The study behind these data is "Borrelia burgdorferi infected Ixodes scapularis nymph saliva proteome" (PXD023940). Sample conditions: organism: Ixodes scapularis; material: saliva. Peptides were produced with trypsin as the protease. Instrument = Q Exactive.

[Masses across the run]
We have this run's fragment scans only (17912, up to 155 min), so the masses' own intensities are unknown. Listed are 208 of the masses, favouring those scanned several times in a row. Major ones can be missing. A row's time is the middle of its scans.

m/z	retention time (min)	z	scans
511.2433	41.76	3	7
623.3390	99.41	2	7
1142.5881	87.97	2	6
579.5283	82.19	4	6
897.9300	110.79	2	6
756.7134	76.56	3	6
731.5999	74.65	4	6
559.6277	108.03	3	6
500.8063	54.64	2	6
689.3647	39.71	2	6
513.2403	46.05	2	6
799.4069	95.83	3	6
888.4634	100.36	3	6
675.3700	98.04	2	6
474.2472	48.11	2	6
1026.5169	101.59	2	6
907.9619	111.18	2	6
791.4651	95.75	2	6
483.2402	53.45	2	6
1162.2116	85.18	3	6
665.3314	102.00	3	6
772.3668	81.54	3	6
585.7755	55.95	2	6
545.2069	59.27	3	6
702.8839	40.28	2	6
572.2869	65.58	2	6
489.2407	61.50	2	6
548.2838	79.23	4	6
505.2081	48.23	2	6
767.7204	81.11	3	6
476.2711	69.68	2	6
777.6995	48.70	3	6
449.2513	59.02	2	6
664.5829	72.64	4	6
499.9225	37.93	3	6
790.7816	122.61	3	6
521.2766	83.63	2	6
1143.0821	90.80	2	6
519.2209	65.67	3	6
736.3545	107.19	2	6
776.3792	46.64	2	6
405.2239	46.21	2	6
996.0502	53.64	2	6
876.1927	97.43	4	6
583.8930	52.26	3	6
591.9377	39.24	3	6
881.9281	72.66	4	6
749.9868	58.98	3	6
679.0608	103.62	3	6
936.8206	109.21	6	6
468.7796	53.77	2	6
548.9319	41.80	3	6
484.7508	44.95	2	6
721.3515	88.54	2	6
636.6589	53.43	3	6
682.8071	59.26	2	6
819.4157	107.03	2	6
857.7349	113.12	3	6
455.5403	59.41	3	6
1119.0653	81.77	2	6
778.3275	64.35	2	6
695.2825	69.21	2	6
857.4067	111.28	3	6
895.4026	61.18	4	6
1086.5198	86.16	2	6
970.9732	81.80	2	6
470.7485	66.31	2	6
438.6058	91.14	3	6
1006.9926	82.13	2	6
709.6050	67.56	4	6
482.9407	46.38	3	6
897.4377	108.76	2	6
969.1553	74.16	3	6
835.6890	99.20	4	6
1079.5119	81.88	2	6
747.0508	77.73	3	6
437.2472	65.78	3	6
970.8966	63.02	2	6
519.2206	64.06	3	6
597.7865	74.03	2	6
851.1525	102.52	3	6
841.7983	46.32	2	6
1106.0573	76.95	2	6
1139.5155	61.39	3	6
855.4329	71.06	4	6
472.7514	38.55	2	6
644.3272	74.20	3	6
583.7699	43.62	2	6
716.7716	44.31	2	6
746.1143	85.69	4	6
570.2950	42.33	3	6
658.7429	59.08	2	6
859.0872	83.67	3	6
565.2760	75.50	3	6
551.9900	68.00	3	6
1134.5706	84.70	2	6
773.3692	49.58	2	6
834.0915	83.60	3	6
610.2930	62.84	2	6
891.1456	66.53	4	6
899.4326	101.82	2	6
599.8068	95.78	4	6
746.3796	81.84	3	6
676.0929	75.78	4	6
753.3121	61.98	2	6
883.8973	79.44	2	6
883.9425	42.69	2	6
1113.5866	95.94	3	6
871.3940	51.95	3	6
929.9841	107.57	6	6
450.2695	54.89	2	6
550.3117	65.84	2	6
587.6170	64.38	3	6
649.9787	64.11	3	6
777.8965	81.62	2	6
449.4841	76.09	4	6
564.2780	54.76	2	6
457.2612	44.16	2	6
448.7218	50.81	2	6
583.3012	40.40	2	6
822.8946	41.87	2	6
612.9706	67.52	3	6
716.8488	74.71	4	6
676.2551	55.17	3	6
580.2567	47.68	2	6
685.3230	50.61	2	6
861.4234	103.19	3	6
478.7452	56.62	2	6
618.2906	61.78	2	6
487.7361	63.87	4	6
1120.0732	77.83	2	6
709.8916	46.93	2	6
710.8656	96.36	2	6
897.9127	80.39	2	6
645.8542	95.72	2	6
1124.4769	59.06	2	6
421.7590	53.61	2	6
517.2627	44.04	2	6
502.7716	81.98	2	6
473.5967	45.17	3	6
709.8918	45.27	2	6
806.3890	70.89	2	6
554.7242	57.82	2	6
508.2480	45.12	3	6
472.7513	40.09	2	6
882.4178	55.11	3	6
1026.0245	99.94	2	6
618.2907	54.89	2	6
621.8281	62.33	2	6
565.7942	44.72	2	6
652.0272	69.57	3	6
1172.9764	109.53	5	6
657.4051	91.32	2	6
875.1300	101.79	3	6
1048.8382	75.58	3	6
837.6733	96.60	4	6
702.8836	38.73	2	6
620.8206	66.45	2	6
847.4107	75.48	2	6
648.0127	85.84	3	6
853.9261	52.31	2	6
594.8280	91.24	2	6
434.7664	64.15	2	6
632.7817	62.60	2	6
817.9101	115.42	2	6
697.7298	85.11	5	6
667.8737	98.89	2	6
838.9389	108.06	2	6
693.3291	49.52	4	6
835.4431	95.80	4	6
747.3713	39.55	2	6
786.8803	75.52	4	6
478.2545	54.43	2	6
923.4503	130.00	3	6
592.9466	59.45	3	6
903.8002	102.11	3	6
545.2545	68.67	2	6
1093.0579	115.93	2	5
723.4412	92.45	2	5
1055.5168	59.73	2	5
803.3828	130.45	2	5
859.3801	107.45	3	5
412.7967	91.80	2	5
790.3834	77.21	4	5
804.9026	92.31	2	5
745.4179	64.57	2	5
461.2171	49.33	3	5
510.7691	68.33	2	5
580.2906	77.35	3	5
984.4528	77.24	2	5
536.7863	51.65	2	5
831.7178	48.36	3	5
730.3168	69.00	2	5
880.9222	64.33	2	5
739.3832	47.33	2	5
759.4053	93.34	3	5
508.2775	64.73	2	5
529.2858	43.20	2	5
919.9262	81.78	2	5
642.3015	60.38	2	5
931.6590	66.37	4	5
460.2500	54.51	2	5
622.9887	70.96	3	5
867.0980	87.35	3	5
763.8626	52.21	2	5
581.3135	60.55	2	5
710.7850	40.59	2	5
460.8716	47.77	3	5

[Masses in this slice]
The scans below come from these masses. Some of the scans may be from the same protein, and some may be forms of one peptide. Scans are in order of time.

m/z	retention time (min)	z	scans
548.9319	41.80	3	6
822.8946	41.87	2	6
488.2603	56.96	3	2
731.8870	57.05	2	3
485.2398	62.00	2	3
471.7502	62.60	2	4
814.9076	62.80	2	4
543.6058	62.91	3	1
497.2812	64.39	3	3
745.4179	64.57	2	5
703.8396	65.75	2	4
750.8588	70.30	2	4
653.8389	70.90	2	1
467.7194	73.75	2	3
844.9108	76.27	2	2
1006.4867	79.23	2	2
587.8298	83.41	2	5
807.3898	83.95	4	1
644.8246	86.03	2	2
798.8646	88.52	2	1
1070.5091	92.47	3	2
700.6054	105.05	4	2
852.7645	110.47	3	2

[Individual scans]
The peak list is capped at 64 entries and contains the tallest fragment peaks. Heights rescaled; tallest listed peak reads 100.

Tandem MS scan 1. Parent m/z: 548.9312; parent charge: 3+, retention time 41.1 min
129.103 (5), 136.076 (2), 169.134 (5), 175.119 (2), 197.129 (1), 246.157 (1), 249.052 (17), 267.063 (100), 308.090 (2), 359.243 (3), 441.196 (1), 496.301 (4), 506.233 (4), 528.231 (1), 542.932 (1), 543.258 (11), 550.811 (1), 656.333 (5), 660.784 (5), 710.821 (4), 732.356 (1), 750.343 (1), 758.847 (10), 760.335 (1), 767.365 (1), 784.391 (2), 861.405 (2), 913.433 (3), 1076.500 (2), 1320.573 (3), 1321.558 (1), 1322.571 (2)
Labelled peaks:
175.119,y1 +R
246.157,y2 +A
359.243,y3 +L
496.301,y4 +H
656.333,y5 +C(cam)
784.391,y6 +Q
913.433,y7 +E
1076.500,y8 +Y
1320.573,y10 +DE
660.784,y10(2+)
758.847,y12(2+) +PV
506.233,y12(3+)
732.356,b6
861.405,b7 +E
767.365,y6-NH3
750.343,y12-NH3(2+)
542.932,p-H2O(3+)
543.258,p-NH3(3+)
136.076,immonium Y
Hits:
1) KPVDEYEQC(cam)HLAR 99%
From: Serotransferrin (TF, P19134, Oryctolagus cuniculus)

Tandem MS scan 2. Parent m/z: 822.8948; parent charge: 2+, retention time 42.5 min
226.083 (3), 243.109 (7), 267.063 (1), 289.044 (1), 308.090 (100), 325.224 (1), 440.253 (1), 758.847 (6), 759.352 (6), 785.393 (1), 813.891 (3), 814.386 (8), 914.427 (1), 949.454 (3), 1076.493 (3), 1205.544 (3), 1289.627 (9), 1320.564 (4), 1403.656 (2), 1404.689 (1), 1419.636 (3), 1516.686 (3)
Same neutral mass as scan 1, in a different charge state. Shared peaks include scan 1's y8, y10 and y12(2+).
Labelled peaks:
1076.493,y8
1205.544,y9 +E
1320.564,y10 +D
1419.636,y11 +V
1516.686,y12 +P
758.847,y12(2+)
325.224,b3 +KPV
440.253,b4 +D
813.891,p-H2O(2+)
814.386,p-NH3(2+)
759.352,y12(2+) isotope
Hits:
1) KPVDEYEQC(cam)HLAR 90%
From: Serotransferrin (TF, P19134, Oryctolagus cuniculus)

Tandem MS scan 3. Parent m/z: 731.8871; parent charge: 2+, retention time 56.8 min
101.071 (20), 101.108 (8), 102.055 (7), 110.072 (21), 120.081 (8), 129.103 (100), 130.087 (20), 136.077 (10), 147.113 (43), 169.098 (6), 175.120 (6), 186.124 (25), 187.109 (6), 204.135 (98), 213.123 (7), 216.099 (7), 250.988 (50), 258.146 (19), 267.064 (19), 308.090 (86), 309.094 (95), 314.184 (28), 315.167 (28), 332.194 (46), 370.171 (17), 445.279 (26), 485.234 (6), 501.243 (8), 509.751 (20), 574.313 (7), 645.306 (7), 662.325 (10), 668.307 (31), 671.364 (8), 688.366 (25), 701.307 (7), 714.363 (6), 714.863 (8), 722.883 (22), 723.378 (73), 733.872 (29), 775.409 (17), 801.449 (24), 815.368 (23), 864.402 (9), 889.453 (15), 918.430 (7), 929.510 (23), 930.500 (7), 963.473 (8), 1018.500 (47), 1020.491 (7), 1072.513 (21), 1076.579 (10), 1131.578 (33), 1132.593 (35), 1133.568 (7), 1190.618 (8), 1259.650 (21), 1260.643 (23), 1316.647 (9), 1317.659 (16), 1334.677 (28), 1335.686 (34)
Labelled peaks:
147.113,y1 +K
204.135,y2 +G
332.194,y3 +Q
445.279,y4 +L
574.313,y5 +E
688.366,y6 +N
801.449,y7 +L
929.510,y8 +Q
1076.579,y9 +F
1190.618,y10 +N
1334.677,y12 +GS
186.124,b2 +KG
662.325,b6
775.409,b7 +L
889.453,b8 +N
1018.500,b9 +E
509.751,b9(2+)
1131.578,b10 +L
1259.650,b11 +Q
1316.647,b12 +G
129.103,y1-H2O
130.087,y1-NH3
187.109,y2-NH3
314.184,y3-H2O
315.167,y3-NH3
1317.659,y12-NH3
169.098,b2-NH3
370.171,b4-NH3
645.306,b6-NH3
501.243,b9-NH3(2+)
101.108,a1
722.883,p-H2O(2+)
723.378,p-NH3(2+)
485.234,internal-QLNE
101.071,immonium Q
102.055,immonium E
120.081,immonium F
1260.643,b11 isotope
1335.686,y12 isotope
Hits:
1) KGSNFQLNELQGK 99%
From: Serotransferrin (TF, P19134, Oryctolagus cuniculus)

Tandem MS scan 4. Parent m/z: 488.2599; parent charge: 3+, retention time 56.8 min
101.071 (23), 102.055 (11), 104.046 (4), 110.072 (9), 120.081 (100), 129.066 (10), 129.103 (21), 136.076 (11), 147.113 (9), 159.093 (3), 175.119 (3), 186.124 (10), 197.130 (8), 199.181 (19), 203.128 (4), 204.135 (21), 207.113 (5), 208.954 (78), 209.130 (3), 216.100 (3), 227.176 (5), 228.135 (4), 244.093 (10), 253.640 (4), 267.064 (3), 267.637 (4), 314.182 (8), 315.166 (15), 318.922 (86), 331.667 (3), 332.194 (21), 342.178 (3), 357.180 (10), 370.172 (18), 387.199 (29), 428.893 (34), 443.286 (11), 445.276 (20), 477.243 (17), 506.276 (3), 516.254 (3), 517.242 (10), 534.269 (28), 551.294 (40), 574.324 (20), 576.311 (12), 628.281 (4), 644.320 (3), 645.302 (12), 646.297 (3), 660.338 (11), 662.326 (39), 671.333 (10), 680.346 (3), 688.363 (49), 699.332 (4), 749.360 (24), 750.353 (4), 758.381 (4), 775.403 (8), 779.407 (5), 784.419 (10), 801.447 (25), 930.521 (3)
Same neutral mass as scan 3, in a different charge state and at about the same time. The peaks in common include that scan's b6, y1, y2, y3, y4, y5, y6 and y7.
Labelled peaks:
147.113,y1 +K
204.135,y2 +G
332.194,y3 +Q
445.276,y4 +L
574.324,y5 +E
688.363,y6 +N
801.447,y7 +L
186.124,b2 +KG
387.199,b4 +SN
534.269,b5 +F
267.637,b5(2+)
662.326,b6 +Q
331.667,b6(2+)
129.103,y1-H2O
314.182,y3-H2O
315.166,y3-NH3
671.333,y6-NH3
784.419,y7-NH3
370.172,b4-NH3
516.254,b5-H2O
517.242,b5-NH3
644.320,b6-H2O
645.302,b6-NH3
758.381,b7-NH3
506.276,a5
216.100,internal-NE-CO
228.135,internal-LN
244.093,internal-NE
357.180,internal-LNE
101.071,immonium Q
102.055,immonium E
120.081,immonium F
Hits:
1) KGSNFQLNELQGK 99%
From: Serotransferrin (TF, P19134, Oryctolagus cuniculus)

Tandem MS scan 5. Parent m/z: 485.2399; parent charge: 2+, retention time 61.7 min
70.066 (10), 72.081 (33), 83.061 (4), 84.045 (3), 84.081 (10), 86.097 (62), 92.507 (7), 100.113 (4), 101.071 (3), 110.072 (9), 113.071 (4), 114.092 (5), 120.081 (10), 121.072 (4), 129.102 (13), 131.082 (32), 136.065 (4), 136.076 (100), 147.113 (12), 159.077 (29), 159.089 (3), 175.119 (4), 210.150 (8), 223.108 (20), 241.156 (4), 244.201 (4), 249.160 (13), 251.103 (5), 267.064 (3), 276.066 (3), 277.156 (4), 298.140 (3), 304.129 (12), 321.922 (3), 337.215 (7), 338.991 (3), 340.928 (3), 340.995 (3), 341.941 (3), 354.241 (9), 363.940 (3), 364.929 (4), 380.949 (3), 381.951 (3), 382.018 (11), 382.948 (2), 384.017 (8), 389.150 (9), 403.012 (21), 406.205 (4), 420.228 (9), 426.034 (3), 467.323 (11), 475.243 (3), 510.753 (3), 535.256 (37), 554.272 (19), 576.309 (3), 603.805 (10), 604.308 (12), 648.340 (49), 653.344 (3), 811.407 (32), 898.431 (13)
Labelled peaks:
147.113,y1 +K
420.228,y3 +C(cam)I
535.256,y4 +D
648.340,y5 +L
811.407,y6 +Y
406.205,y6(2+)
898.431,y7 +S
159.077,b2 +AS
129.102,y1-H2O
304.129,b3-H2O
131.082,a2
223.108,internal-SY-CO
249.160,internal-YL-CO
251.103,internal-SY
276.066,internal-DC(cam)
277.156,internal-YL
389.150,internal-LDC(cam)
84.081,immonium K-NH3
86.097,immonium L/I
136.076,immonium Y
Hits:
1) ASYLDC(cam)IK 99%
From: Serotransferrin (TF, P19134, Oryctolagus cuniculus)

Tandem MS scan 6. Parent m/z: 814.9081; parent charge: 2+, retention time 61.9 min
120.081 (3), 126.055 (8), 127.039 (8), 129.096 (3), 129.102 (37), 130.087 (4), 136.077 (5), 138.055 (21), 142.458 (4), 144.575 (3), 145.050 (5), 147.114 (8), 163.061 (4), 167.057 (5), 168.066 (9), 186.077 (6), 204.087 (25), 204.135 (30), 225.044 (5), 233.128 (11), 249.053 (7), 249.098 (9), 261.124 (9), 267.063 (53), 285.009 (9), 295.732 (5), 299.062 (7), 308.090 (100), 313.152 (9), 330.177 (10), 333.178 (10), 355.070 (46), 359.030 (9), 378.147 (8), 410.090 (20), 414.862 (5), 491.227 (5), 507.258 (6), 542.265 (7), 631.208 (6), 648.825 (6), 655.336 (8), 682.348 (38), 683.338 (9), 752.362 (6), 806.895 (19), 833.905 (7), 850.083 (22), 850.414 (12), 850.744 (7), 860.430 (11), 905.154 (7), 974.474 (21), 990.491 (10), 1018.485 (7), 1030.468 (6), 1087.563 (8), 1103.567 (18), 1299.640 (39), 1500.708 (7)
Labelled peaks:
147.114,y1 +K
204.135,y2 +G
333.178,y3 +E
860.430,y7
974.474,y8 +N
1087.563,y9 +I
1299.640,y11 +PD
1500.708,y13 +SN
330.177,b3 +KSN
542.265,b5 +PD
648.825,b11(2+)
129.102,y1-H2O
130.087,y1-NH3
313.152,b3-NH3
752.362,b7-NH3
Hits:
1) KSNPDINWNNLEGK 99%
From: Serotransferrin (TF, P19134, Oryctolagus cuniculus)

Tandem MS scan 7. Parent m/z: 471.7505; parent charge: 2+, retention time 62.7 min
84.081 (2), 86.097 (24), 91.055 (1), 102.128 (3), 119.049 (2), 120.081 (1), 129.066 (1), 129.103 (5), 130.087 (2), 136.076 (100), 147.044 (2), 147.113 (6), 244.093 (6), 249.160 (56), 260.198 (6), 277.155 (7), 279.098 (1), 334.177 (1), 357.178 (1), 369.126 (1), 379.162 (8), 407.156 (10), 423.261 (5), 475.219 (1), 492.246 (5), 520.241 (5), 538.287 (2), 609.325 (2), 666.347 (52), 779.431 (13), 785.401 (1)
Labelled peaks:
147.113,y1 +K
260.198,y2 +I
423.261,y3 +Y
538.287,y4 +D
609.325,y5 +A
666.347,y6 +G
779.431,y7 +L
277.155,b2 +YL
334.177,b3 +G
520.241,b5 +AD
129.103,y1-H2O
130.087,y1-NH3
249.160,a2
492.246,a5
129.066,internal-GA
244.093,internal-GAD
279.098,internal-DY
357.178,internal-LGAD
407.156,internal-GADY
84.081,immonium K-NH3
86.097,immonium L/I
136.076,immonium Y
Hits:
1) YLGADYIK 99%
From: Serotransferrin (TF, P19134, Oryctolagus cuniculus)

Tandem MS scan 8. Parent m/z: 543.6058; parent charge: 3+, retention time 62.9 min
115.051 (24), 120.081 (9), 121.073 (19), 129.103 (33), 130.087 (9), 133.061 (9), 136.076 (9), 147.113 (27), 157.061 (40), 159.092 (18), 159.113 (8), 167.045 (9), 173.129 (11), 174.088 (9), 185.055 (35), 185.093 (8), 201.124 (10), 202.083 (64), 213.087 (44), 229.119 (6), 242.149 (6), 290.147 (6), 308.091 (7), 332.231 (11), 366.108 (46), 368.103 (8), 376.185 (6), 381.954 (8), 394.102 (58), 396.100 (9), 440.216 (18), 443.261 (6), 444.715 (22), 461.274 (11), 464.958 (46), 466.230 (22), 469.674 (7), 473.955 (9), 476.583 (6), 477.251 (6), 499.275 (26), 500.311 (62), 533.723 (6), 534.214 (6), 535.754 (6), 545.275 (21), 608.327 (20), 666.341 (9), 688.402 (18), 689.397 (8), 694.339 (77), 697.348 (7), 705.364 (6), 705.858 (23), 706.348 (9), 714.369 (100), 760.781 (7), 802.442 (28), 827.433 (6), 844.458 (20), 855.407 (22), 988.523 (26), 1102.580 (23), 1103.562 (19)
Labelled peaks:
147.113,y1 +K
332.231,y3 +GK
461.274,y4 +E
688.402,y6 +NL
802.442,y7 +N
988.523,y8 +W
1102.580,y9 +N
608.327,y10(2+) +I
714.369,y12(2+) +PD
476.583,y12(3+)
202.083,b2 +SN
129.103,y1-H2O
130.087,y1-NH3
443.261,y4-H2O
705.364,y12-H2O(2+)
705.858,y12-NH3(2+)
185.055,b2-NH3
174.088,a2
440.216,internal-NPDI
159.092,immonium W
Hits:
1) SNPDINWNNLEGKK 99%
From: Serotransferrin (TF, P19134, Oryctolagus cuniculus)

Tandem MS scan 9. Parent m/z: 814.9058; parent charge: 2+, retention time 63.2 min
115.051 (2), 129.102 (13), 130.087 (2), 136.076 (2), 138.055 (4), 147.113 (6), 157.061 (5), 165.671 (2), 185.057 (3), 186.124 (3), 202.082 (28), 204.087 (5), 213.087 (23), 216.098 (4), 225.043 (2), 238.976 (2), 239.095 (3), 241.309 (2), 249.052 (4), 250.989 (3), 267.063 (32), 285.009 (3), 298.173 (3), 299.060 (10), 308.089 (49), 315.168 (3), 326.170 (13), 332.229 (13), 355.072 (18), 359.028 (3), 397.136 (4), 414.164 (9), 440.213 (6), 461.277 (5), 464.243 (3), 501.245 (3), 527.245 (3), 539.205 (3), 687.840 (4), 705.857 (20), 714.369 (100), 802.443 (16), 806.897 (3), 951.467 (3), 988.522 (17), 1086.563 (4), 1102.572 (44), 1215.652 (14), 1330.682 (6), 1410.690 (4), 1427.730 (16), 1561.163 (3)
Same neutral mass as scan 8, at another charge and at about the same time. Shared peaks include that scan's b2, y1, y3, y4, y7, y8, y9 and y12(2+).
Labelled peaks:
147.113,y1 +K
332.229,y3 +GK
461.277,y4 +E
802.443,y7 +NNL
988.522,y8 +W
1102.572,y9 +N
1215.652,y10 +I
1330.682,y11 +D
1427.730,y12 +P
714.369,y12(2+)
202.082,b2 +SN
414.164,b4 +PD
527.245,b5 +I
129.102,y1-H2O
130.087,y1-NH3
705.857,y12-NH3(2+)
185.057,b2-NH3
397.136,b4-NH3
186.124,internal-GK
213.087,internal-PD
315.168,internal-EGK
326.170,internal-PDI
440.213,internal-NPDI
Hits:
1) SNPDINWNNLEGKK 99%
From: Serotransferrin (TF, P19134, Oryctolagus cuniculus)

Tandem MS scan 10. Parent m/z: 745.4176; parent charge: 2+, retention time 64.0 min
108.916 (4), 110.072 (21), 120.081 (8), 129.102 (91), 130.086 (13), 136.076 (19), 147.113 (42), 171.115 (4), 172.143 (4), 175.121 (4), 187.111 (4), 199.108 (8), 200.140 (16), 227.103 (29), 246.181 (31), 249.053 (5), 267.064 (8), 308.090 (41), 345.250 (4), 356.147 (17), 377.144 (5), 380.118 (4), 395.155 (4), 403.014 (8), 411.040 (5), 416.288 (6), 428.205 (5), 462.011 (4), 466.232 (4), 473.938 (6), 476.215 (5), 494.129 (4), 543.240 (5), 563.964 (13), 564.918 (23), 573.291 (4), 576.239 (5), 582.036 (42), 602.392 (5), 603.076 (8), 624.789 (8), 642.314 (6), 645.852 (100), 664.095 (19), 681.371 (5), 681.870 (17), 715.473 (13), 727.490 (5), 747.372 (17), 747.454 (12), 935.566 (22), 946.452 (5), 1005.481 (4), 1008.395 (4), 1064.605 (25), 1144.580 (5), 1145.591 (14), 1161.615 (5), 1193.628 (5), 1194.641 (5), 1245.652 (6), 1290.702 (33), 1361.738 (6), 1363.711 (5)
Labelled peaks:
147.113,y1 +K
246.181,y2 +V
345.250,y3 +V
416.288,y4 +A
602.392,y6 +SV
715.473,y7 +L
935.566,y9 +GY
1064.605,y10 +E
1290.702,y12 +PE
645.852,y12(2+)
1361.738,y13 +A
681.371,y13(2+)
200.140,b2 +KA
1145.591,b11
573.291,b11(2+)
129.102,y1-H2O
130.086,y1-NH3
172.143,a2
171.115,internal-VA
199.108,internal-PE-CO
227.103,internal-PE
356.147,internal-PEE
136.076,immonium Y
Hits:
1) KAPEEGYLSVAVVK 99%
From: Serotransferrin (TF, P19134, Oryctolagus cuniculus)

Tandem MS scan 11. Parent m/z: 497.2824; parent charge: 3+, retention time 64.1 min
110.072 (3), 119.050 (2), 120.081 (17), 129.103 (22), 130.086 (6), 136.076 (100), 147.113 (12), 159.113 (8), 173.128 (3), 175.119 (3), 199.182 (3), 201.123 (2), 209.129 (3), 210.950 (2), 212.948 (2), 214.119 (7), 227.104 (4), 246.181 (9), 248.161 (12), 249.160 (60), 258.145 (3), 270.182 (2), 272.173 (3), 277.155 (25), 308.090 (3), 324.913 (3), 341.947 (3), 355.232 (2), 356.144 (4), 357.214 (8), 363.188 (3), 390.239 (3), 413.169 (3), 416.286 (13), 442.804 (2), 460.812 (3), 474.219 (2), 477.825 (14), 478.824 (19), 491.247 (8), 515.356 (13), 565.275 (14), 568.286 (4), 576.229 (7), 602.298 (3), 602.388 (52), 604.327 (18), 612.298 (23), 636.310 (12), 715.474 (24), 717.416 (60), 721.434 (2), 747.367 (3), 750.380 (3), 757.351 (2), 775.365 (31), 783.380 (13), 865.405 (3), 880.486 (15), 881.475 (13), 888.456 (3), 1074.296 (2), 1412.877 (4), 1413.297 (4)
Same neutral mass as scan 10, in a different charge state and at about the same time. The peaks in common include scan 10's y1, y2, y4, y6 and y7.
Labelled peaks:
147.113,y1 +K
246.181,y2 +V
173.128,y3(2+) +V
416.286,y4 +A
515.356,y5 +V
602.388,y6 +S
715.474,y7 +L
612.298,b6
775.365,b7 +Y
888.456,b8 +L
129.103,y1-H2O
130.086,y1-NH3
757.351,b7-H2O
747.367,a7
258.145,internal-SVA
270.182,internal-VAV
356.144,internal-PEE
357.214,internal-SVAV
413.169,internal-PEEG
576.229,internal-PEEGY
136.076,immonium Y
Hits:
1) KAPEEGYLSVAVVK 99%
From: Serotransferrin (TF, P19134, Oryctolagus cuniculus)
Another precursor seems to contribute: LYLIQDTK, 2+, precursor 497.29. Ions: y2 248.161, b2 277.155, y3 363.188, b3 390.239, y4 491.247, y5 604.327, y6 717.416

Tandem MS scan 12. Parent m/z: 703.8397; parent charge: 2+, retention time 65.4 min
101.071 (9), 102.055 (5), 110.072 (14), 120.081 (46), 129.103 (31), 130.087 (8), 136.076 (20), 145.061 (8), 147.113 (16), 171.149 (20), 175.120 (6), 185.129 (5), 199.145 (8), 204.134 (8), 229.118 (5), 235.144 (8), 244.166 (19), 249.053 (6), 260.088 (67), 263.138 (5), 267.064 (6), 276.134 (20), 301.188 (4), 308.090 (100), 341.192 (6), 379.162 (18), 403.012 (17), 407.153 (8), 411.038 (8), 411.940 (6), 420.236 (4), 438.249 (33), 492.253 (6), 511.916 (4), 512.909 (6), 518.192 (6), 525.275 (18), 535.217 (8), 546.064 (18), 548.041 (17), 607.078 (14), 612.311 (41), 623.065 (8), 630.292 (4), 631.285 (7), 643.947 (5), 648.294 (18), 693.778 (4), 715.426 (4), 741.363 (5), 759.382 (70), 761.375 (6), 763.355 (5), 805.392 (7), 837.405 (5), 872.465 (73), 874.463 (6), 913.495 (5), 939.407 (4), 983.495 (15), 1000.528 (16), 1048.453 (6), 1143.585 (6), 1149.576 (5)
Labelled peaks:
147.113,y1 +K
204.134,y2 +G
341.192,y3 +H
438.249,y4 +P
525.275,y5 +S
612.311,y6 +S
759.382,y7 +F
872.465,y8 +L
1000.528,y9 +Q
145.061,b2 +SG
260.088,b3 +D
407.153,b4 +F
535.217,b5 +Q
648.294,b6 +L
129.103,y1-H2O
130.087,y1-NH3
420.236,y4-H2O
741.363,y7-H2O
983.495,y9-NH3
492.253,y9-NH3(2+)
518.192,b5-NH3
630.292,b6-H2O
631.285,b6-NH3
379.162,a4
276.134,internal-FQ
101.071,immonium Q
110.072,immonium H
120.081,immonium F
Hits:
1) SGDFQLFSSPHGK 99%
From: Serotransferrin (TF, P19134, Oryctolagus cuniculus)

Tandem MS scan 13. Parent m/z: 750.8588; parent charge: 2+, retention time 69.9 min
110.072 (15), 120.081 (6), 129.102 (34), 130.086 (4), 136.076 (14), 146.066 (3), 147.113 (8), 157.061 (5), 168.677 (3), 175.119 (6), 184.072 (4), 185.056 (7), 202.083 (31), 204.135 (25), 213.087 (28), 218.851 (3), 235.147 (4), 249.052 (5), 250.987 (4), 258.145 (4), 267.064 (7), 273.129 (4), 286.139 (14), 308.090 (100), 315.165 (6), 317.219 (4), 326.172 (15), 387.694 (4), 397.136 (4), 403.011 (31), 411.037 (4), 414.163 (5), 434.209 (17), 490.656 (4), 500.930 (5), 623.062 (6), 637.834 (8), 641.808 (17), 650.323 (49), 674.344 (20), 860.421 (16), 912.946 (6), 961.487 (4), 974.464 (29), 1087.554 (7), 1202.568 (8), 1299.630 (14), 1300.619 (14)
Against scan 8, this peptide measures about 128.09 Da lighter. Recurring here: scan 8's b2 and y1. Moved by the same mass, divided by the ion's charge: scan 8's y3 to 204.135 (y2 here), y7 to 674.344 (y6 here), y8 to 860.421 (y7 here), y12(2+) to 650.323 (y11(2+) here).
Labelled peaks:
147.113,y1 +K
204.135,y2 +G
674.344,y6
860.421,y7 +W
974.464,y8 +N
1087.554,y9 +I
1202.568,y10 +D
1299.630,y11 +P
650.323,y11(2+)
202.083,b2 +SN
414.163,b4 +PD
129.102,y1-H2O
130.086,y1-NH3
315.165,y3-H2O
641.808,y11-NH3(2+)
184.072,b2-H2O
185.056,b2-NH3
397.136,b4-NH3
326.172,internal-PDI
Hits:
1) SNPDINWNNLEGK 99%
From: Serotransferrin (TF, P19134, Oryctolagus cuniculus)

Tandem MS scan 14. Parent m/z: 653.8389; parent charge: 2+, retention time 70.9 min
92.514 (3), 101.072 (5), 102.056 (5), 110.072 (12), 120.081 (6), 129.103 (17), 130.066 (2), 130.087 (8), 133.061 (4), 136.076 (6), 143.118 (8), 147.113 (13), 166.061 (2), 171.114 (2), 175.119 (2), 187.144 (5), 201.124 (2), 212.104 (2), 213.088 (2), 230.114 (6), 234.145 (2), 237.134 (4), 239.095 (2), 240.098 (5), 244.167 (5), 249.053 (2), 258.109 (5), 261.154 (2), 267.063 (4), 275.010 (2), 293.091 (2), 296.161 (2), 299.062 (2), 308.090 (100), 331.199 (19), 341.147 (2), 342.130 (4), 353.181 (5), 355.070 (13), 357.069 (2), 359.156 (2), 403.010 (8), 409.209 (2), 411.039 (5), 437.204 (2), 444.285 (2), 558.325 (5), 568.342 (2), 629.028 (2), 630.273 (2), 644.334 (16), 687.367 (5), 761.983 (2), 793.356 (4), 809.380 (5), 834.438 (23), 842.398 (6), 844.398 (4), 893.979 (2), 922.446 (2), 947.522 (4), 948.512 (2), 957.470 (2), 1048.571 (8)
Labelled peaks:
147.113,y1 +K
234.145,y2 +S
331.199,y3 +P
444.285,y4 +L
558.325,y5 +N
687.367,y6 +E
834.438,y7 +F
947.522,y8 +I
1048.571,y9 +T
258.109,b2 +QE
359.156,b3 +T
129.103,y1-H2O
130.087,y1-NH3
409.209,y7-NH3(2+)
240.098,b2-H2O
341.147,b3-H2O
342.130,b3-NH3
957.470,b8-H2O
101.072,a1
230.114,a2
644.334,p-H2O(2+)
102.056,immonium E
120.081,immonium F
Hits:
1) QETIFENLPSK picked at isotope +1 99%
From: Serotransferrin (TF, P19134, Oryctolagus cuniculus)

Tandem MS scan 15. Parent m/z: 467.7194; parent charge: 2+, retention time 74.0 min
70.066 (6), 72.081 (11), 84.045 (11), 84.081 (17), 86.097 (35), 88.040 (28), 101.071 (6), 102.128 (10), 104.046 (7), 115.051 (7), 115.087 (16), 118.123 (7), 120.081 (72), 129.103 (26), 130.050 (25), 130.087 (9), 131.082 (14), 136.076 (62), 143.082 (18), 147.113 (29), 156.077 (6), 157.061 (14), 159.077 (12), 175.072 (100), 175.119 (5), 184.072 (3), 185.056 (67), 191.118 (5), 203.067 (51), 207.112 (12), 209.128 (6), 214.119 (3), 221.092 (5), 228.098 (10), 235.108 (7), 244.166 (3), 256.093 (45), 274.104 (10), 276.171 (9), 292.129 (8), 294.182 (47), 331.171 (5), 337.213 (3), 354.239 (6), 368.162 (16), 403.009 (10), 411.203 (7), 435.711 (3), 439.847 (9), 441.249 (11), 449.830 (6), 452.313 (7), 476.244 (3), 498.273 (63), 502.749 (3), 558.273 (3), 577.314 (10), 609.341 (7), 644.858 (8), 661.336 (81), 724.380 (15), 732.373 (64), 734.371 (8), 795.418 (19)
Labelled peaks:
147.113,y1 +K
294.182,y2 +F
441.249,y3 +F
498.273,y4 +G
661.336,y5 +Y
331.171,y5(2+)
732.373,y6 +A
203.067,b2 +DS
274.104,b3 +A
129.103,y1-H2O
130.087,y1-NH3
276.171,y2-H2O
185.056,b2-H2O
256.093,b3-H2O
88.040,a1
175.072,a2
131.082,internal-SA-CO
159.077,internal-SA
207.112,internal-AY-CO
221.092,internal-YG
235.108,internal-AY
292.129,internal-AYG
368.162,internal-YGF
84.081,immonium K-NH3
120.081,immonium F
136.076,immonium Y
Hits:
1) DSAYGFFK 99%
From: Serotransferrin (TF, P19134, Oryctolagus cuniculus)

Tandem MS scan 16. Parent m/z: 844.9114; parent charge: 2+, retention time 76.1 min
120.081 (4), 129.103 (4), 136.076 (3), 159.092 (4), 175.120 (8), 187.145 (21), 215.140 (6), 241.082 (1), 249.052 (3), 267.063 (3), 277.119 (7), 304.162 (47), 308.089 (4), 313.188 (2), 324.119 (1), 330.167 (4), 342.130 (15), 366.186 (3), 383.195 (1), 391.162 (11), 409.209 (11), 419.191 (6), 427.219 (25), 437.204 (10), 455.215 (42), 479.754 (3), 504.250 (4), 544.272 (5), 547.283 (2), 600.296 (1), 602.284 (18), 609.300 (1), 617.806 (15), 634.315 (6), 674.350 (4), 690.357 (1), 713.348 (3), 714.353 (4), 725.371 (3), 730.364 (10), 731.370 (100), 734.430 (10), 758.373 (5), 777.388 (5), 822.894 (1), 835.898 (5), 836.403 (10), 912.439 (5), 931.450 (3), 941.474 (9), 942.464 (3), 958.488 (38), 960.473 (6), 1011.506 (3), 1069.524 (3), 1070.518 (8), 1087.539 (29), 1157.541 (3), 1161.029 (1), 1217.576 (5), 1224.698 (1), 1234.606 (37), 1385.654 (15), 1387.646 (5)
Labelled peaks:
175.120,y1 +R
304.162,y2 +E
419.191,y3 +D
547.283,y4 +K
634.315,y5 +S
731.370,y6 +P
958.488,y8 +NL
479.754,y8(2+)
1087.539,y9 +E
544.272,y9(2+)
1234.606,y10 +F
617.806,y10(2+)
674.350,y11(2+) +I
241.082,b2 +(pyro)-QE
342.130,b3 +T
455.215,b4 +I
602.284,b5 +F
1385.654,b12
941.474,y8-NH3
1069.524,y9-H2O
1070.518,y9-NH3
1217.576,y10-NH3
609.300,y10-NH3(2+)
324.119,b3-H2O
437.204,b4-H2O
427.219,a4
835.898,p-H2O(2+)
836.403,p-NH3(2+)
187.145,internal-TI-CO
215.140,internal-TI
277.119,internal-FE
313.188,internal-PSK
391.162,internal-FEN
504.250,internal-IFEN
120.081,immonium F
Hits:
1) (pyro)-QETIFENLPSKDER 99%
From: Serotransferrin (TF, P19134, Oryctolagus cuniculus)

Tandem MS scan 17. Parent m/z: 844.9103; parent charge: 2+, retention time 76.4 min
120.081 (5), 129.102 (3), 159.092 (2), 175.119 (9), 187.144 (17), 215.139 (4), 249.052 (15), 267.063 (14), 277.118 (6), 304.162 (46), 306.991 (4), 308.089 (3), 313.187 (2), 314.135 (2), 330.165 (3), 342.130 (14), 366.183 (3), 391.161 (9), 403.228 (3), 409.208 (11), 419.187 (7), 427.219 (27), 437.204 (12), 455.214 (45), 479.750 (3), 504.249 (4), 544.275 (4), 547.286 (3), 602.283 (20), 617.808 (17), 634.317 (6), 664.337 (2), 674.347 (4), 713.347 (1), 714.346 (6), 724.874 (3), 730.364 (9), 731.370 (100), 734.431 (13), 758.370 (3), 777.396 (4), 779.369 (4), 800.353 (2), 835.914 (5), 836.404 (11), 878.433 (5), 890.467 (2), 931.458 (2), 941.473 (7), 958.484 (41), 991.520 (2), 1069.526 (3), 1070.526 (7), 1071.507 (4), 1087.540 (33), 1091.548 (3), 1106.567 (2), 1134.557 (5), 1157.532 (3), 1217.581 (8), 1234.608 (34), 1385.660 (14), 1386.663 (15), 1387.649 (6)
Same precursor as scan 16 and at about the same time. Recurring here: that scan's y5, y6, y8(2+), y9, y9(2+), y10, y10(2+) and y11(2+).
Labelled peaks:
175.119,y1 +R
304.162,y2 +E
419.187,y3 +D
547.286,y4 +K
634.317,y5 +S
731.370,y6 +P
479.750,y8(2+) +NL
1087.540,y9 +E
544.275,y9(2+)
1234.608,y10 +F
617.808,y10(2+)
674.347,y11(2+) +I
724.874,y12(2+) +T
342.130,b3 +(pyro)-QET
455.214,b4 +I
602.283,b5 +F
1385.660,b12
714.346,y6-NH3
941.473,y8-NH3
1069.526,y9-H2O
1217.581,y10-NH3
437.204,b4-H2O
314.135,a3
427.219,a4
835.914,p-H2O(2+)
836.404,p-NH3(2+)
187.144,internal-TI-CO
215.139,internal-TI
277.118,internal-FE
313.187,internal-PSK
391.161,internal-FEN
504.249,internal-IFEN
120.081,immonium F
1386.663,b12 isotope
Hits:
1) (pyro)-QETIFENLPSKDER 99%
From: Serotransferrin (TF, P19134, Oryctolagus cuniculus)

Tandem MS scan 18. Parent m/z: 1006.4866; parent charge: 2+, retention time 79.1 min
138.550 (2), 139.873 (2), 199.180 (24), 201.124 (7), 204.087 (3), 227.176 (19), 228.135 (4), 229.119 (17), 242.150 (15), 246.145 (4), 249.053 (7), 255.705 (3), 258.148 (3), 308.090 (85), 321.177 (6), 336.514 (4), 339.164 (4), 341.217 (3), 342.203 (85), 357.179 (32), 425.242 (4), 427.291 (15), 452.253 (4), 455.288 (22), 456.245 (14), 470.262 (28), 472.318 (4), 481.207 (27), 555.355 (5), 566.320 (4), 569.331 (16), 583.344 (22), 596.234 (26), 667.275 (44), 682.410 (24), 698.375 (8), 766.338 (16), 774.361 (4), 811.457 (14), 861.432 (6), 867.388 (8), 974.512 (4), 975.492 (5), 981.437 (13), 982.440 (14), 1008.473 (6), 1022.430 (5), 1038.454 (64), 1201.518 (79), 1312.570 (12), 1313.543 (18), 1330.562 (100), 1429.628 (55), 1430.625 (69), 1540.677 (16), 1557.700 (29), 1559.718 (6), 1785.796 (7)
Labelled peaks:
321.177,y3 +SSK
481.207,y4 +C(cam)
596.234,y5 +D
667.275,y6 +A
766.338,y7 +V
867.388,y8 +T
981.437,y9 +N
1038.454,y10 +G
1201.518,y11 +Y
1330.562,y12 +E
1429.628,y13 +V
1557.700,y14 +Q
1785.796,y16 +DL
227.176,b2 +LL
342.203,b3 +D
455.288,b4 +L
583.344,b5 +Q
682.410,b6 +V
811.457,b7 +E
974.512,b8 +Y
1313.543,y12-NH3
1540.677,y14-NH3
566.320,b5-NH3
199.180,a2
427.291,a4
201.124,internal-TV
228.135,internal-QV
229.119,internal-LD
242.150,internal-LQ
341.217,internal-LQV
357.179,internal-DLQ
456.245,internal-DLQV
470.262,internal-LDLQ
982.440,y9 isotope
1430.625,y13 isotope
Hits:
1) LLDLQVEYGNTVADC(cam)SSK 99%
From: Serotransferrin (TF, P19134, Oryctolagus cuniculus)

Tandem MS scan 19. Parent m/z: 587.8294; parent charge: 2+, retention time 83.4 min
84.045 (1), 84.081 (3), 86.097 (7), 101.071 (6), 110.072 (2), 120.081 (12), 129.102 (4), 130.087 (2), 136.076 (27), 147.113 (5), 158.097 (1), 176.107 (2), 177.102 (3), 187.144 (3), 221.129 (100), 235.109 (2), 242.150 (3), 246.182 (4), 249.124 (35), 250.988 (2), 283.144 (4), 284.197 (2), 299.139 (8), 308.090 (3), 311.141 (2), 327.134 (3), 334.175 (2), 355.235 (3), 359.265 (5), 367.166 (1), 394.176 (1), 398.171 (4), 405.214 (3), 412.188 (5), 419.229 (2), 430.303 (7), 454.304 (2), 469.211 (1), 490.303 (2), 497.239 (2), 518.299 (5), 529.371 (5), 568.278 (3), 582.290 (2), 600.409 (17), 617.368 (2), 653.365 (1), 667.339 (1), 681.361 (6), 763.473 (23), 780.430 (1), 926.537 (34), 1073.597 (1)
Labelled peaks:
147.113,y1 +K
246.182,y2 +V
359.265,y3 +L
430.303,y4 +A
529.371,y5 +V
600.409,y6 +A
763.473,y7 +Y
926.537,y8 +Y
1073.597,y9 +F
249.124,b2 +TF
412.188,b3 +Y
129.102,y1-H2O
130.087,y1-NH3
394.176,b3-H2O
221.129,a2
235.109,internal-YA
242.150,internal-AVA
283.144,internal-FY-CO
284.197,internal-VAL
299.139,internal-YY-CO
311.141,internal-FY
327.134,internal-YY
334.175,internal-YAV
355.235,internal-AVAL
398.171,internal-YYA
405.214,internal-YAVA
497.239,internal-YYAV
84.081,immonium K-NH3
86.097,immonium L/I
120.081,immonium F
136.076,immonium Y
Hits:
1) TFYYAVALVK 99%
From: Serotransferrin (TF, P19134, Oryctolagus cuniculus)

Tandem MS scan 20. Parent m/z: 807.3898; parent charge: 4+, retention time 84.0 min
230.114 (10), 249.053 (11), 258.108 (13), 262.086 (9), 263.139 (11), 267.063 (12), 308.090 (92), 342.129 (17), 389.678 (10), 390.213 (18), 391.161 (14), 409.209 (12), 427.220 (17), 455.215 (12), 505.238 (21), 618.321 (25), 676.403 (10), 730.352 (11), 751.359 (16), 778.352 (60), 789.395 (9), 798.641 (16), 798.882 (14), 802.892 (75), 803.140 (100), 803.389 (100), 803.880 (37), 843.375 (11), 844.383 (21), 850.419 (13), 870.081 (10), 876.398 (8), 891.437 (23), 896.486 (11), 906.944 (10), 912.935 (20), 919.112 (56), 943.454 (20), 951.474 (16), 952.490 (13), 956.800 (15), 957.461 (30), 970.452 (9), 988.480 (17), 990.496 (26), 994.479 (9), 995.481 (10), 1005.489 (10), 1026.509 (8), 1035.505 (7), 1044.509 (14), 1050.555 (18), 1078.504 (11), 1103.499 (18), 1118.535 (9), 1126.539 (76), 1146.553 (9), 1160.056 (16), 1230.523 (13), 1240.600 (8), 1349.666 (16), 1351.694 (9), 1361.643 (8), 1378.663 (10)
Labelled peaks:
390.213,y3 +NTR
505.238,y4 +D
618.321,y5 +L
778.352,y6 +C(cam)
389.678,y6(2+)
891.437,y7 +L
912.935,y14(2+)
970.452,y15(2+) +D
1126.539,y18(2+) +PSK
751.359,y18(3+)
870.081,y21(3+) +ENL
919.112,y22(3+) +F
956.800,y23(3+) +I
990.496,y24(3+) +T
258.108,b2 +QE
1361.643,b22(2+)
342.129,b3-NH3
455.215,b4-NH3
730.352,b6-H2O
844.383,b7-H2O
957.461,b8-H2O
1103.499,b18-NH3(2+)
1160.056,b19-NH3(2+)
230.114,a2
802.892,p-H2O(4+)
803.140,p-NH3(4+)
391.161,internal-FEN
803.389,p-NH3(4+) isotope
Hits:
1) QETIFENLPSKDERDQYELLC(cam)LDNTR 90%
From: Serotransferrin (TF, P19134, Oryctolagus cuniculus)

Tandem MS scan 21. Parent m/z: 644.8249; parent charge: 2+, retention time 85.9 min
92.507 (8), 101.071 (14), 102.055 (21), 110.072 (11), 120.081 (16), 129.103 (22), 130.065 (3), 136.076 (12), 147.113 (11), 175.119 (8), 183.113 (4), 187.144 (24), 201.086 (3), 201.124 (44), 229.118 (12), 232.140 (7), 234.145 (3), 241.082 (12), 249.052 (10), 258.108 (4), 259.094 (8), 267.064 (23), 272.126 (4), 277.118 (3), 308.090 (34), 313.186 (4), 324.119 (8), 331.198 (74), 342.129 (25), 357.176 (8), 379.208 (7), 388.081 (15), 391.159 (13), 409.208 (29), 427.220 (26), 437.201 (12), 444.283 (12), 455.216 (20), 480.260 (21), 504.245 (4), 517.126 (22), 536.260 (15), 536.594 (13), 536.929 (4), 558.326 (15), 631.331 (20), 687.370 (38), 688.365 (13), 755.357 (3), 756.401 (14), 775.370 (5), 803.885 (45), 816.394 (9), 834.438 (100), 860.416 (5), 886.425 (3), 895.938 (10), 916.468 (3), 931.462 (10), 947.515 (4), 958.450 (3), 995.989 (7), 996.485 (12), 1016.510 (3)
Against scan 17, the neutral mass is about 400.17 Da lighter. Recurring here: scan 17's b3 and b4. Shifted by that mass: that scan's y4 to 147.113 (y1 here), y5 to 234.145 (y2 here), y6 to 331.198 (y3 here), y9 to 687.370 (y6 here), y10 to 834.438 (y7 here).
Labelled peaks:
147.113,y1 +K
234.145,y2 +S
331.198,y3 +P
444.283,y4 +L
558.326,y5 +N
687.370,y6 +E
834.438,y7 +F
947.515,y8 +I
241.082,b2 +(pyro)-QE
342.129,b3 +T
455.216,b4 +I
958.450,b8
129.103,y1-H2O
313.186,y3-H2O
409.208,y7-NH3(2+)
324.119,b3-H2O
437.201,b4-H2O
427.220,a4
357.176,internal-ENL
391.159,internal-FEN
504.245,internal-IFEN
101.071,immonium Q
102.055,immonium E
120.081,immonium F
Hits:
1) (pyro)-QETIFENLPSK 99%
From: Serotransferrin (TF, P19134, Oryctolagus cuniculus)

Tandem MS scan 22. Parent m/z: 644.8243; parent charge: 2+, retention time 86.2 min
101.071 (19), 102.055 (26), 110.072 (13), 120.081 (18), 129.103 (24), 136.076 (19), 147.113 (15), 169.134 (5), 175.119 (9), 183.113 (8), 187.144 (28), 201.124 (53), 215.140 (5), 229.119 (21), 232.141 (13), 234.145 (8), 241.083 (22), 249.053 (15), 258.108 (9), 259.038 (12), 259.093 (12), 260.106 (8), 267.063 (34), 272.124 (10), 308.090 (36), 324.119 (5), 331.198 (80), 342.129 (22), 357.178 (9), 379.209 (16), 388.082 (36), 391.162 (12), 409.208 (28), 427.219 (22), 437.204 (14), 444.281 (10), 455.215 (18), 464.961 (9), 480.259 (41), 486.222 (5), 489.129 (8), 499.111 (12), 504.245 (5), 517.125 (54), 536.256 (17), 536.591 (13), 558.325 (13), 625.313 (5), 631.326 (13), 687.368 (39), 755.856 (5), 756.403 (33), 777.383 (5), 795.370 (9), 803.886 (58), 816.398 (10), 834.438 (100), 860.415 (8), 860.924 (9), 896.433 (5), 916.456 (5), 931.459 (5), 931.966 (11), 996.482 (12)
The same precursor as scan 21 and at about the same time. The peaks in common include that scan's b4, y1, y2, y3, y4, y5, y6 and y7.
Labelled peaks:
147.113,y1 +K
234.145,y2 +S
331.198,y3 +P
444.281,y4 +L
558.325,y5 +N
687.368,y6 +E
834.438,y7 +F
241.083,b2 +(pyro)-QE
342.129,b3 +T
455.215,b4 +I
129.103,y1-H2O
409.208,y7-NH3(2+)
324.119,b3-H2O
437.204,b4-H2O
427.219,a4
357.178,internal-ENL
391.162,internal-FEN
504.245,internal-IFEN
101.071,immonium Q
102.055,immonium E
120.081,immonium F
Hits:
1) (pyro)-QETIFENLPSK 99%
From: Serotransferrin (TF, P19134, Oryctolagus cuniculus)

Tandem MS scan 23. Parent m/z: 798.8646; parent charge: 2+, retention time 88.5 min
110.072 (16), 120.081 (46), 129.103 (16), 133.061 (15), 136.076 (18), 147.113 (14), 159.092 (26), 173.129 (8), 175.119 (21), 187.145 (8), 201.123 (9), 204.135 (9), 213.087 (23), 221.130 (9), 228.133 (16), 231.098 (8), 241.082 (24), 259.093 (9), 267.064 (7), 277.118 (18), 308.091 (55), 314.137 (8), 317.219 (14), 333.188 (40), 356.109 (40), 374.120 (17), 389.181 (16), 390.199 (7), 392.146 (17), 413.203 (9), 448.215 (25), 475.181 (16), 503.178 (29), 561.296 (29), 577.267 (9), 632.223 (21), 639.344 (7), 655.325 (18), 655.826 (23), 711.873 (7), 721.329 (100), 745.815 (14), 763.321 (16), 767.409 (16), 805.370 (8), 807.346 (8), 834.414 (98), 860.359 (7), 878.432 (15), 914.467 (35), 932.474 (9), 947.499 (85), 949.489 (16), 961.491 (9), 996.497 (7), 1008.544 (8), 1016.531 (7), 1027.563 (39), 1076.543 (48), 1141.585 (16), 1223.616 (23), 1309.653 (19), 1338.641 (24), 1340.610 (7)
Labelled peaks:
175.119,y1 +R
333.188,y3 +GT
448.215,y4 +D
561.296,y5 +L
721.329,y6 +C(cam)
834.414,y7 +L
947.499,y8 +L
1076.543,y9 +E
1223.616,y10 +F
1338.641,y11 +D
259.093,b2 +EE
374.120,b3 +D
763.321,b6 +FEL
241.082,b2-H2O
356.109,b3-H2O
503.178,b4-H2O
632.223,b5-H2O
231.098,a2
277.118,internal-FE
392.146,internal-EDF
120.081,immonium F
Hits:
1) EEDFELLC(cam)LDGTR 99%
From: Serotransferrin (TF, P19134, Oryctolagus cuniculus)

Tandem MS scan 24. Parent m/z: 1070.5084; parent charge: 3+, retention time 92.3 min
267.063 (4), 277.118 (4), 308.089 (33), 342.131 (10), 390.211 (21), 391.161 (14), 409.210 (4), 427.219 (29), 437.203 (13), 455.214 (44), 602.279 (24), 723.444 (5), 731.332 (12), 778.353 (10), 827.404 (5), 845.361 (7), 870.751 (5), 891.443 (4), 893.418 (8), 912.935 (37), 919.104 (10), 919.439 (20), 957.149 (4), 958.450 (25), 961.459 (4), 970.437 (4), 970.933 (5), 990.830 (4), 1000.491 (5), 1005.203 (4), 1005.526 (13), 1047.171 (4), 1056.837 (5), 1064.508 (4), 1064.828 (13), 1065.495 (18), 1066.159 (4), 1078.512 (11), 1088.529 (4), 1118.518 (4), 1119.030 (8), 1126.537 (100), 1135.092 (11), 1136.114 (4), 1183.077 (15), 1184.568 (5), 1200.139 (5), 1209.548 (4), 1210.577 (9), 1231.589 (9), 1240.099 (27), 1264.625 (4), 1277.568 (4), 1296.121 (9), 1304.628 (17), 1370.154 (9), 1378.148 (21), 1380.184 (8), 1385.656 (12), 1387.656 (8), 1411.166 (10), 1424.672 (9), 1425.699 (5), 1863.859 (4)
Relative to scan 20, the neutral mass is about 17.03 Da lighter. Shared peaks include that scan's y3, y6, y7, y14(2+), y15(2+) and y18(2+).
Labelled peaks:
390.211,y3 +NTR
778.353,y6 +C(cam)LD
891.443,y7 +L
1424.672,y11
912.935,y14(2+) +ERD
970.437,y15(2+) +D
1126.537,y18(2+) +PSK
1183.077,y19(2+) +L
1240.099,y20(2+) +N
1304.628,y21(2+) +E
1378.148,y22(2+) +F
342.131,b3 +(pyro)-QET
455.214,b4 +I
602.279,b5 +F
731.332,b6 +E
845.361,b7 +N
958.450,b8 +L
1385.656,b12
893.418,b15(2+) +ERD
1231.589,y20-NH3(2+)
1296.121,y21-NH3(2+)
1425.699,y23-H2O(2+)
437.203,b4-H2O
827.404,b14-NH3(2+)
427.219,a4
1064.508,p-H2O(3+)
1064.828,p-NH3(3+)
277.118,internal-FE
391.161,internal-FEN
970.933,y15(2+) isotope
Hits:
1) (pyro)-QETIFENLPSKDERDQYELLC(cam)LDNTR 90%
From: Serotransferrin (TF, P19134, Oryctolagus cuniculus)

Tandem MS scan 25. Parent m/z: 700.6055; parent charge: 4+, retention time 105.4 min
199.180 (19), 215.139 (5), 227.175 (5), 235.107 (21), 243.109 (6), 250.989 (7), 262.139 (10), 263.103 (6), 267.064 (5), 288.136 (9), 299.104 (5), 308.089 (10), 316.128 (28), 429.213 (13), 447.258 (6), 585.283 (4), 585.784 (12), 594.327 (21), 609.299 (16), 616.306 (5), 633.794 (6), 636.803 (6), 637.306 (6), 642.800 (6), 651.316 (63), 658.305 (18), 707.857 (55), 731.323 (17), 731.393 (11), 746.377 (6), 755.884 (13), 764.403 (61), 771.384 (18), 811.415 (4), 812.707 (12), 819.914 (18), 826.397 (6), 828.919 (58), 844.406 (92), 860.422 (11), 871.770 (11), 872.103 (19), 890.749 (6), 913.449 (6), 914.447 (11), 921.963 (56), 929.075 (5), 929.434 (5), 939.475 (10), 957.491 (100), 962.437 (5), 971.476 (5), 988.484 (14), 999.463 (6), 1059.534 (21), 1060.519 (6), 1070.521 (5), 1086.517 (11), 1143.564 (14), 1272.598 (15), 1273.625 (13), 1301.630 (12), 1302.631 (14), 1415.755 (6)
Labelled peaks:
262.139,y2 +DK
447.258,y4 +GK
594.327,y5 +F
731.393,y6 +H
860.422,y7 +E
988.484,y8 +Q
1059.534,y9 +A
1301.630,y11 +NQ
651.316,y11(2+)
707.857,y12(2+) +L
764.403,y13(2+) +L
828.919,y14(2+) +E
921.963,y15(2+) +W
871.770,y22(3+)
731.323,b7
844.406,b8 +L
957.491,b9 +I
1143.564,b10 +W
1272.598,b11 +E
636.803,b11(2+)
971.476,y8-NH3
585.283,y10-H2O(2+)
585.784,y10-NH3(2+)
642.800,y11-NH3(2+)
755.884,y13-NH3(2+)
819.914,y14-H2O(2+)
913.449,y15-NH3(2+)
826.397,b8-H2O
939.475,b9-H2O
199.180,internal-LI-CO
227.175,internal-LI
243.109,internal-NQ
288.136,internal-WE-CO
316.128,internal-WE
429.213,internal-IWE
637.306,b11(2+) isotope
872.103,y22(3+) isotope
1302.631,y11 isotope
Hits:
1) SVDGKEDLIWELLNQAQEHFGKDK 99%
From: Serotransferrin (TF, P19134, Oryctolagus cuniculus)

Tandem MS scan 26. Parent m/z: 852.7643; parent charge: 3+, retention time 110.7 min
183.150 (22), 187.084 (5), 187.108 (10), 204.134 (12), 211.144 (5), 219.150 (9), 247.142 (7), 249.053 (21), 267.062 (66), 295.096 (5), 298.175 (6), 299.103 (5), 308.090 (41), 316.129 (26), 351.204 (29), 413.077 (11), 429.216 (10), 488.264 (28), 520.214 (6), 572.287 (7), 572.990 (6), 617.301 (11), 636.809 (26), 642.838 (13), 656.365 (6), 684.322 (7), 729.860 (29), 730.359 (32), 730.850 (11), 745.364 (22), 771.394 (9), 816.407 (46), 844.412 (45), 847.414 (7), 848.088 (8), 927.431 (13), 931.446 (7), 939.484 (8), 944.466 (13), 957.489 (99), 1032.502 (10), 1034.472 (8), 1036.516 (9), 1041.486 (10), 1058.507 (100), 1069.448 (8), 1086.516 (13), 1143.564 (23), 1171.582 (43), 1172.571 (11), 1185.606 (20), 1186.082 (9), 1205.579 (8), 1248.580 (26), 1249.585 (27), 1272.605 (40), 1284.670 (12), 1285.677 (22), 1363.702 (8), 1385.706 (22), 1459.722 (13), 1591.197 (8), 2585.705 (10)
Against scan 25, this peptide measures about 243.12 Da lighter. Shared peaks include that scan's b8, b9, b10, b11 and b11(2+). Shifted by that mass: scan 25's y4 to 204.134 (y2 here), y5 to 351.204 (y3 here), y6 to 488.264 (y4 here), y7 to 617.301 (y5 here), y8 to 745.364 (y6 here).
Labelled peaks:
204.134,y2 +GK
351.204,y3 +F
488.264,y4 +H
617.301,y5 +E
745.364,y6 +Q
816.407,y7 +A
944.466,y8 +Q
1058.507,y9 +N
1171.582,y10 +L
1284.670,y11 +L
642.838,y11(2+)
1185.606,y20(2+)
187.108,b2 +SV
844.412,b8
957.489,b9 +I
1143.564,b10 +W
572.287,b10(2+)
1272.605,b11 +E
636.809,b11(2+)
1385.706,b12 +L
1205.579,b21(2+)
927.431,y8-NH3
1041.486,y9-NH3
939.484,b9-H2O
316.129,internal-WE
429.216,internal-IWE
Hits:
1) SVDGKEDLIWELLNQAQEHFGK 99%
From: Serotransferrin (TF, P19134, Oryctolagus cuniculus)

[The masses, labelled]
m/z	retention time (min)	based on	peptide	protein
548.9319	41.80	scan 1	KPVDEYEQC(cam)HLAR	TF
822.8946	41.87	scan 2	KPVDEYEQC(cam)HLAR	TF
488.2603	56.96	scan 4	KGSNFQLNELQGK	TF
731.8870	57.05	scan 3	KGSNFQLNELQGK	TF
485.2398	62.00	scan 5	ASYLDC(cam)IK	TF
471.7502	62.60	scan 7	YLGADYIK	TF
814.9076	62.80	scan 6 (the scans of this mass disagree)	KSNPDINWNNLEGK	TF
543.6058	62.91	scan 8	SNPDINWNNLEGKK	TF
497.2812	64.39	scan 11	KAPEEGYLSVAVVK	TF
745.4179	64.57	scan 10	KAPEEGYLSVAVVK	TF
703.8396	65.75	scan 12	SGDFQLFSSPHGK	TF
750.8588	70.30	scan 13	SNPDINWNNLEGK	TF
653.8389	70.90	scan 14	QETIFENLPSK picked at isotope +1	TF
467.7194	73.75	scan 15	DSAYGFFK	TF
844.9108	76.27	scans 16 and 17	(pyro)-QETIFENLPSKDER	TF
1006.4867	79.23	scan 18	LLDLQVEYGNTVADC(cam)SSK	TF
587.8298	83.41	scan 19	TFYYAVALVK	TF
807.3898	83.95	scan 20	QETIFENLPSKDERDQYELLC(cam)LDNTR	TF
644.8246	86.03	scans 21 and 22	(pyro)-QETIFENLPSK	TF
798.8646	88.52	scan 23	EEDFELLC(cam)LDGTR	TF
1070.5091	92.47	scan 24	(pyro)-QETIFENLPSKDERDQYELLC(cam)LDNTR	TF
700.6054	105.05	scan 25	SVDGKEDLIWELLNQAQEHFGKDK	TF
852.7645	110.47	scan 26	SVDGKEDLIWELLNQAQEHFGK	TF

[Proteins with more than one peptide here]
- Scans 1, 2, 3, 4, 5, 6, 7, 8, 9, 10, 11, 12, 13, 14, 15, 16, 17, 18, 19, 20, 21, 22, 23, 24, 25 and 26: 18 peptides of Serotransferrin (TF, P19134, Oryctolagus cuniculus). These scans cover residues 62-69, 112-134, 226-264, 274-310, 316-323, 438-466, 572-584, 617-634 and 666-673 of its 695 residues.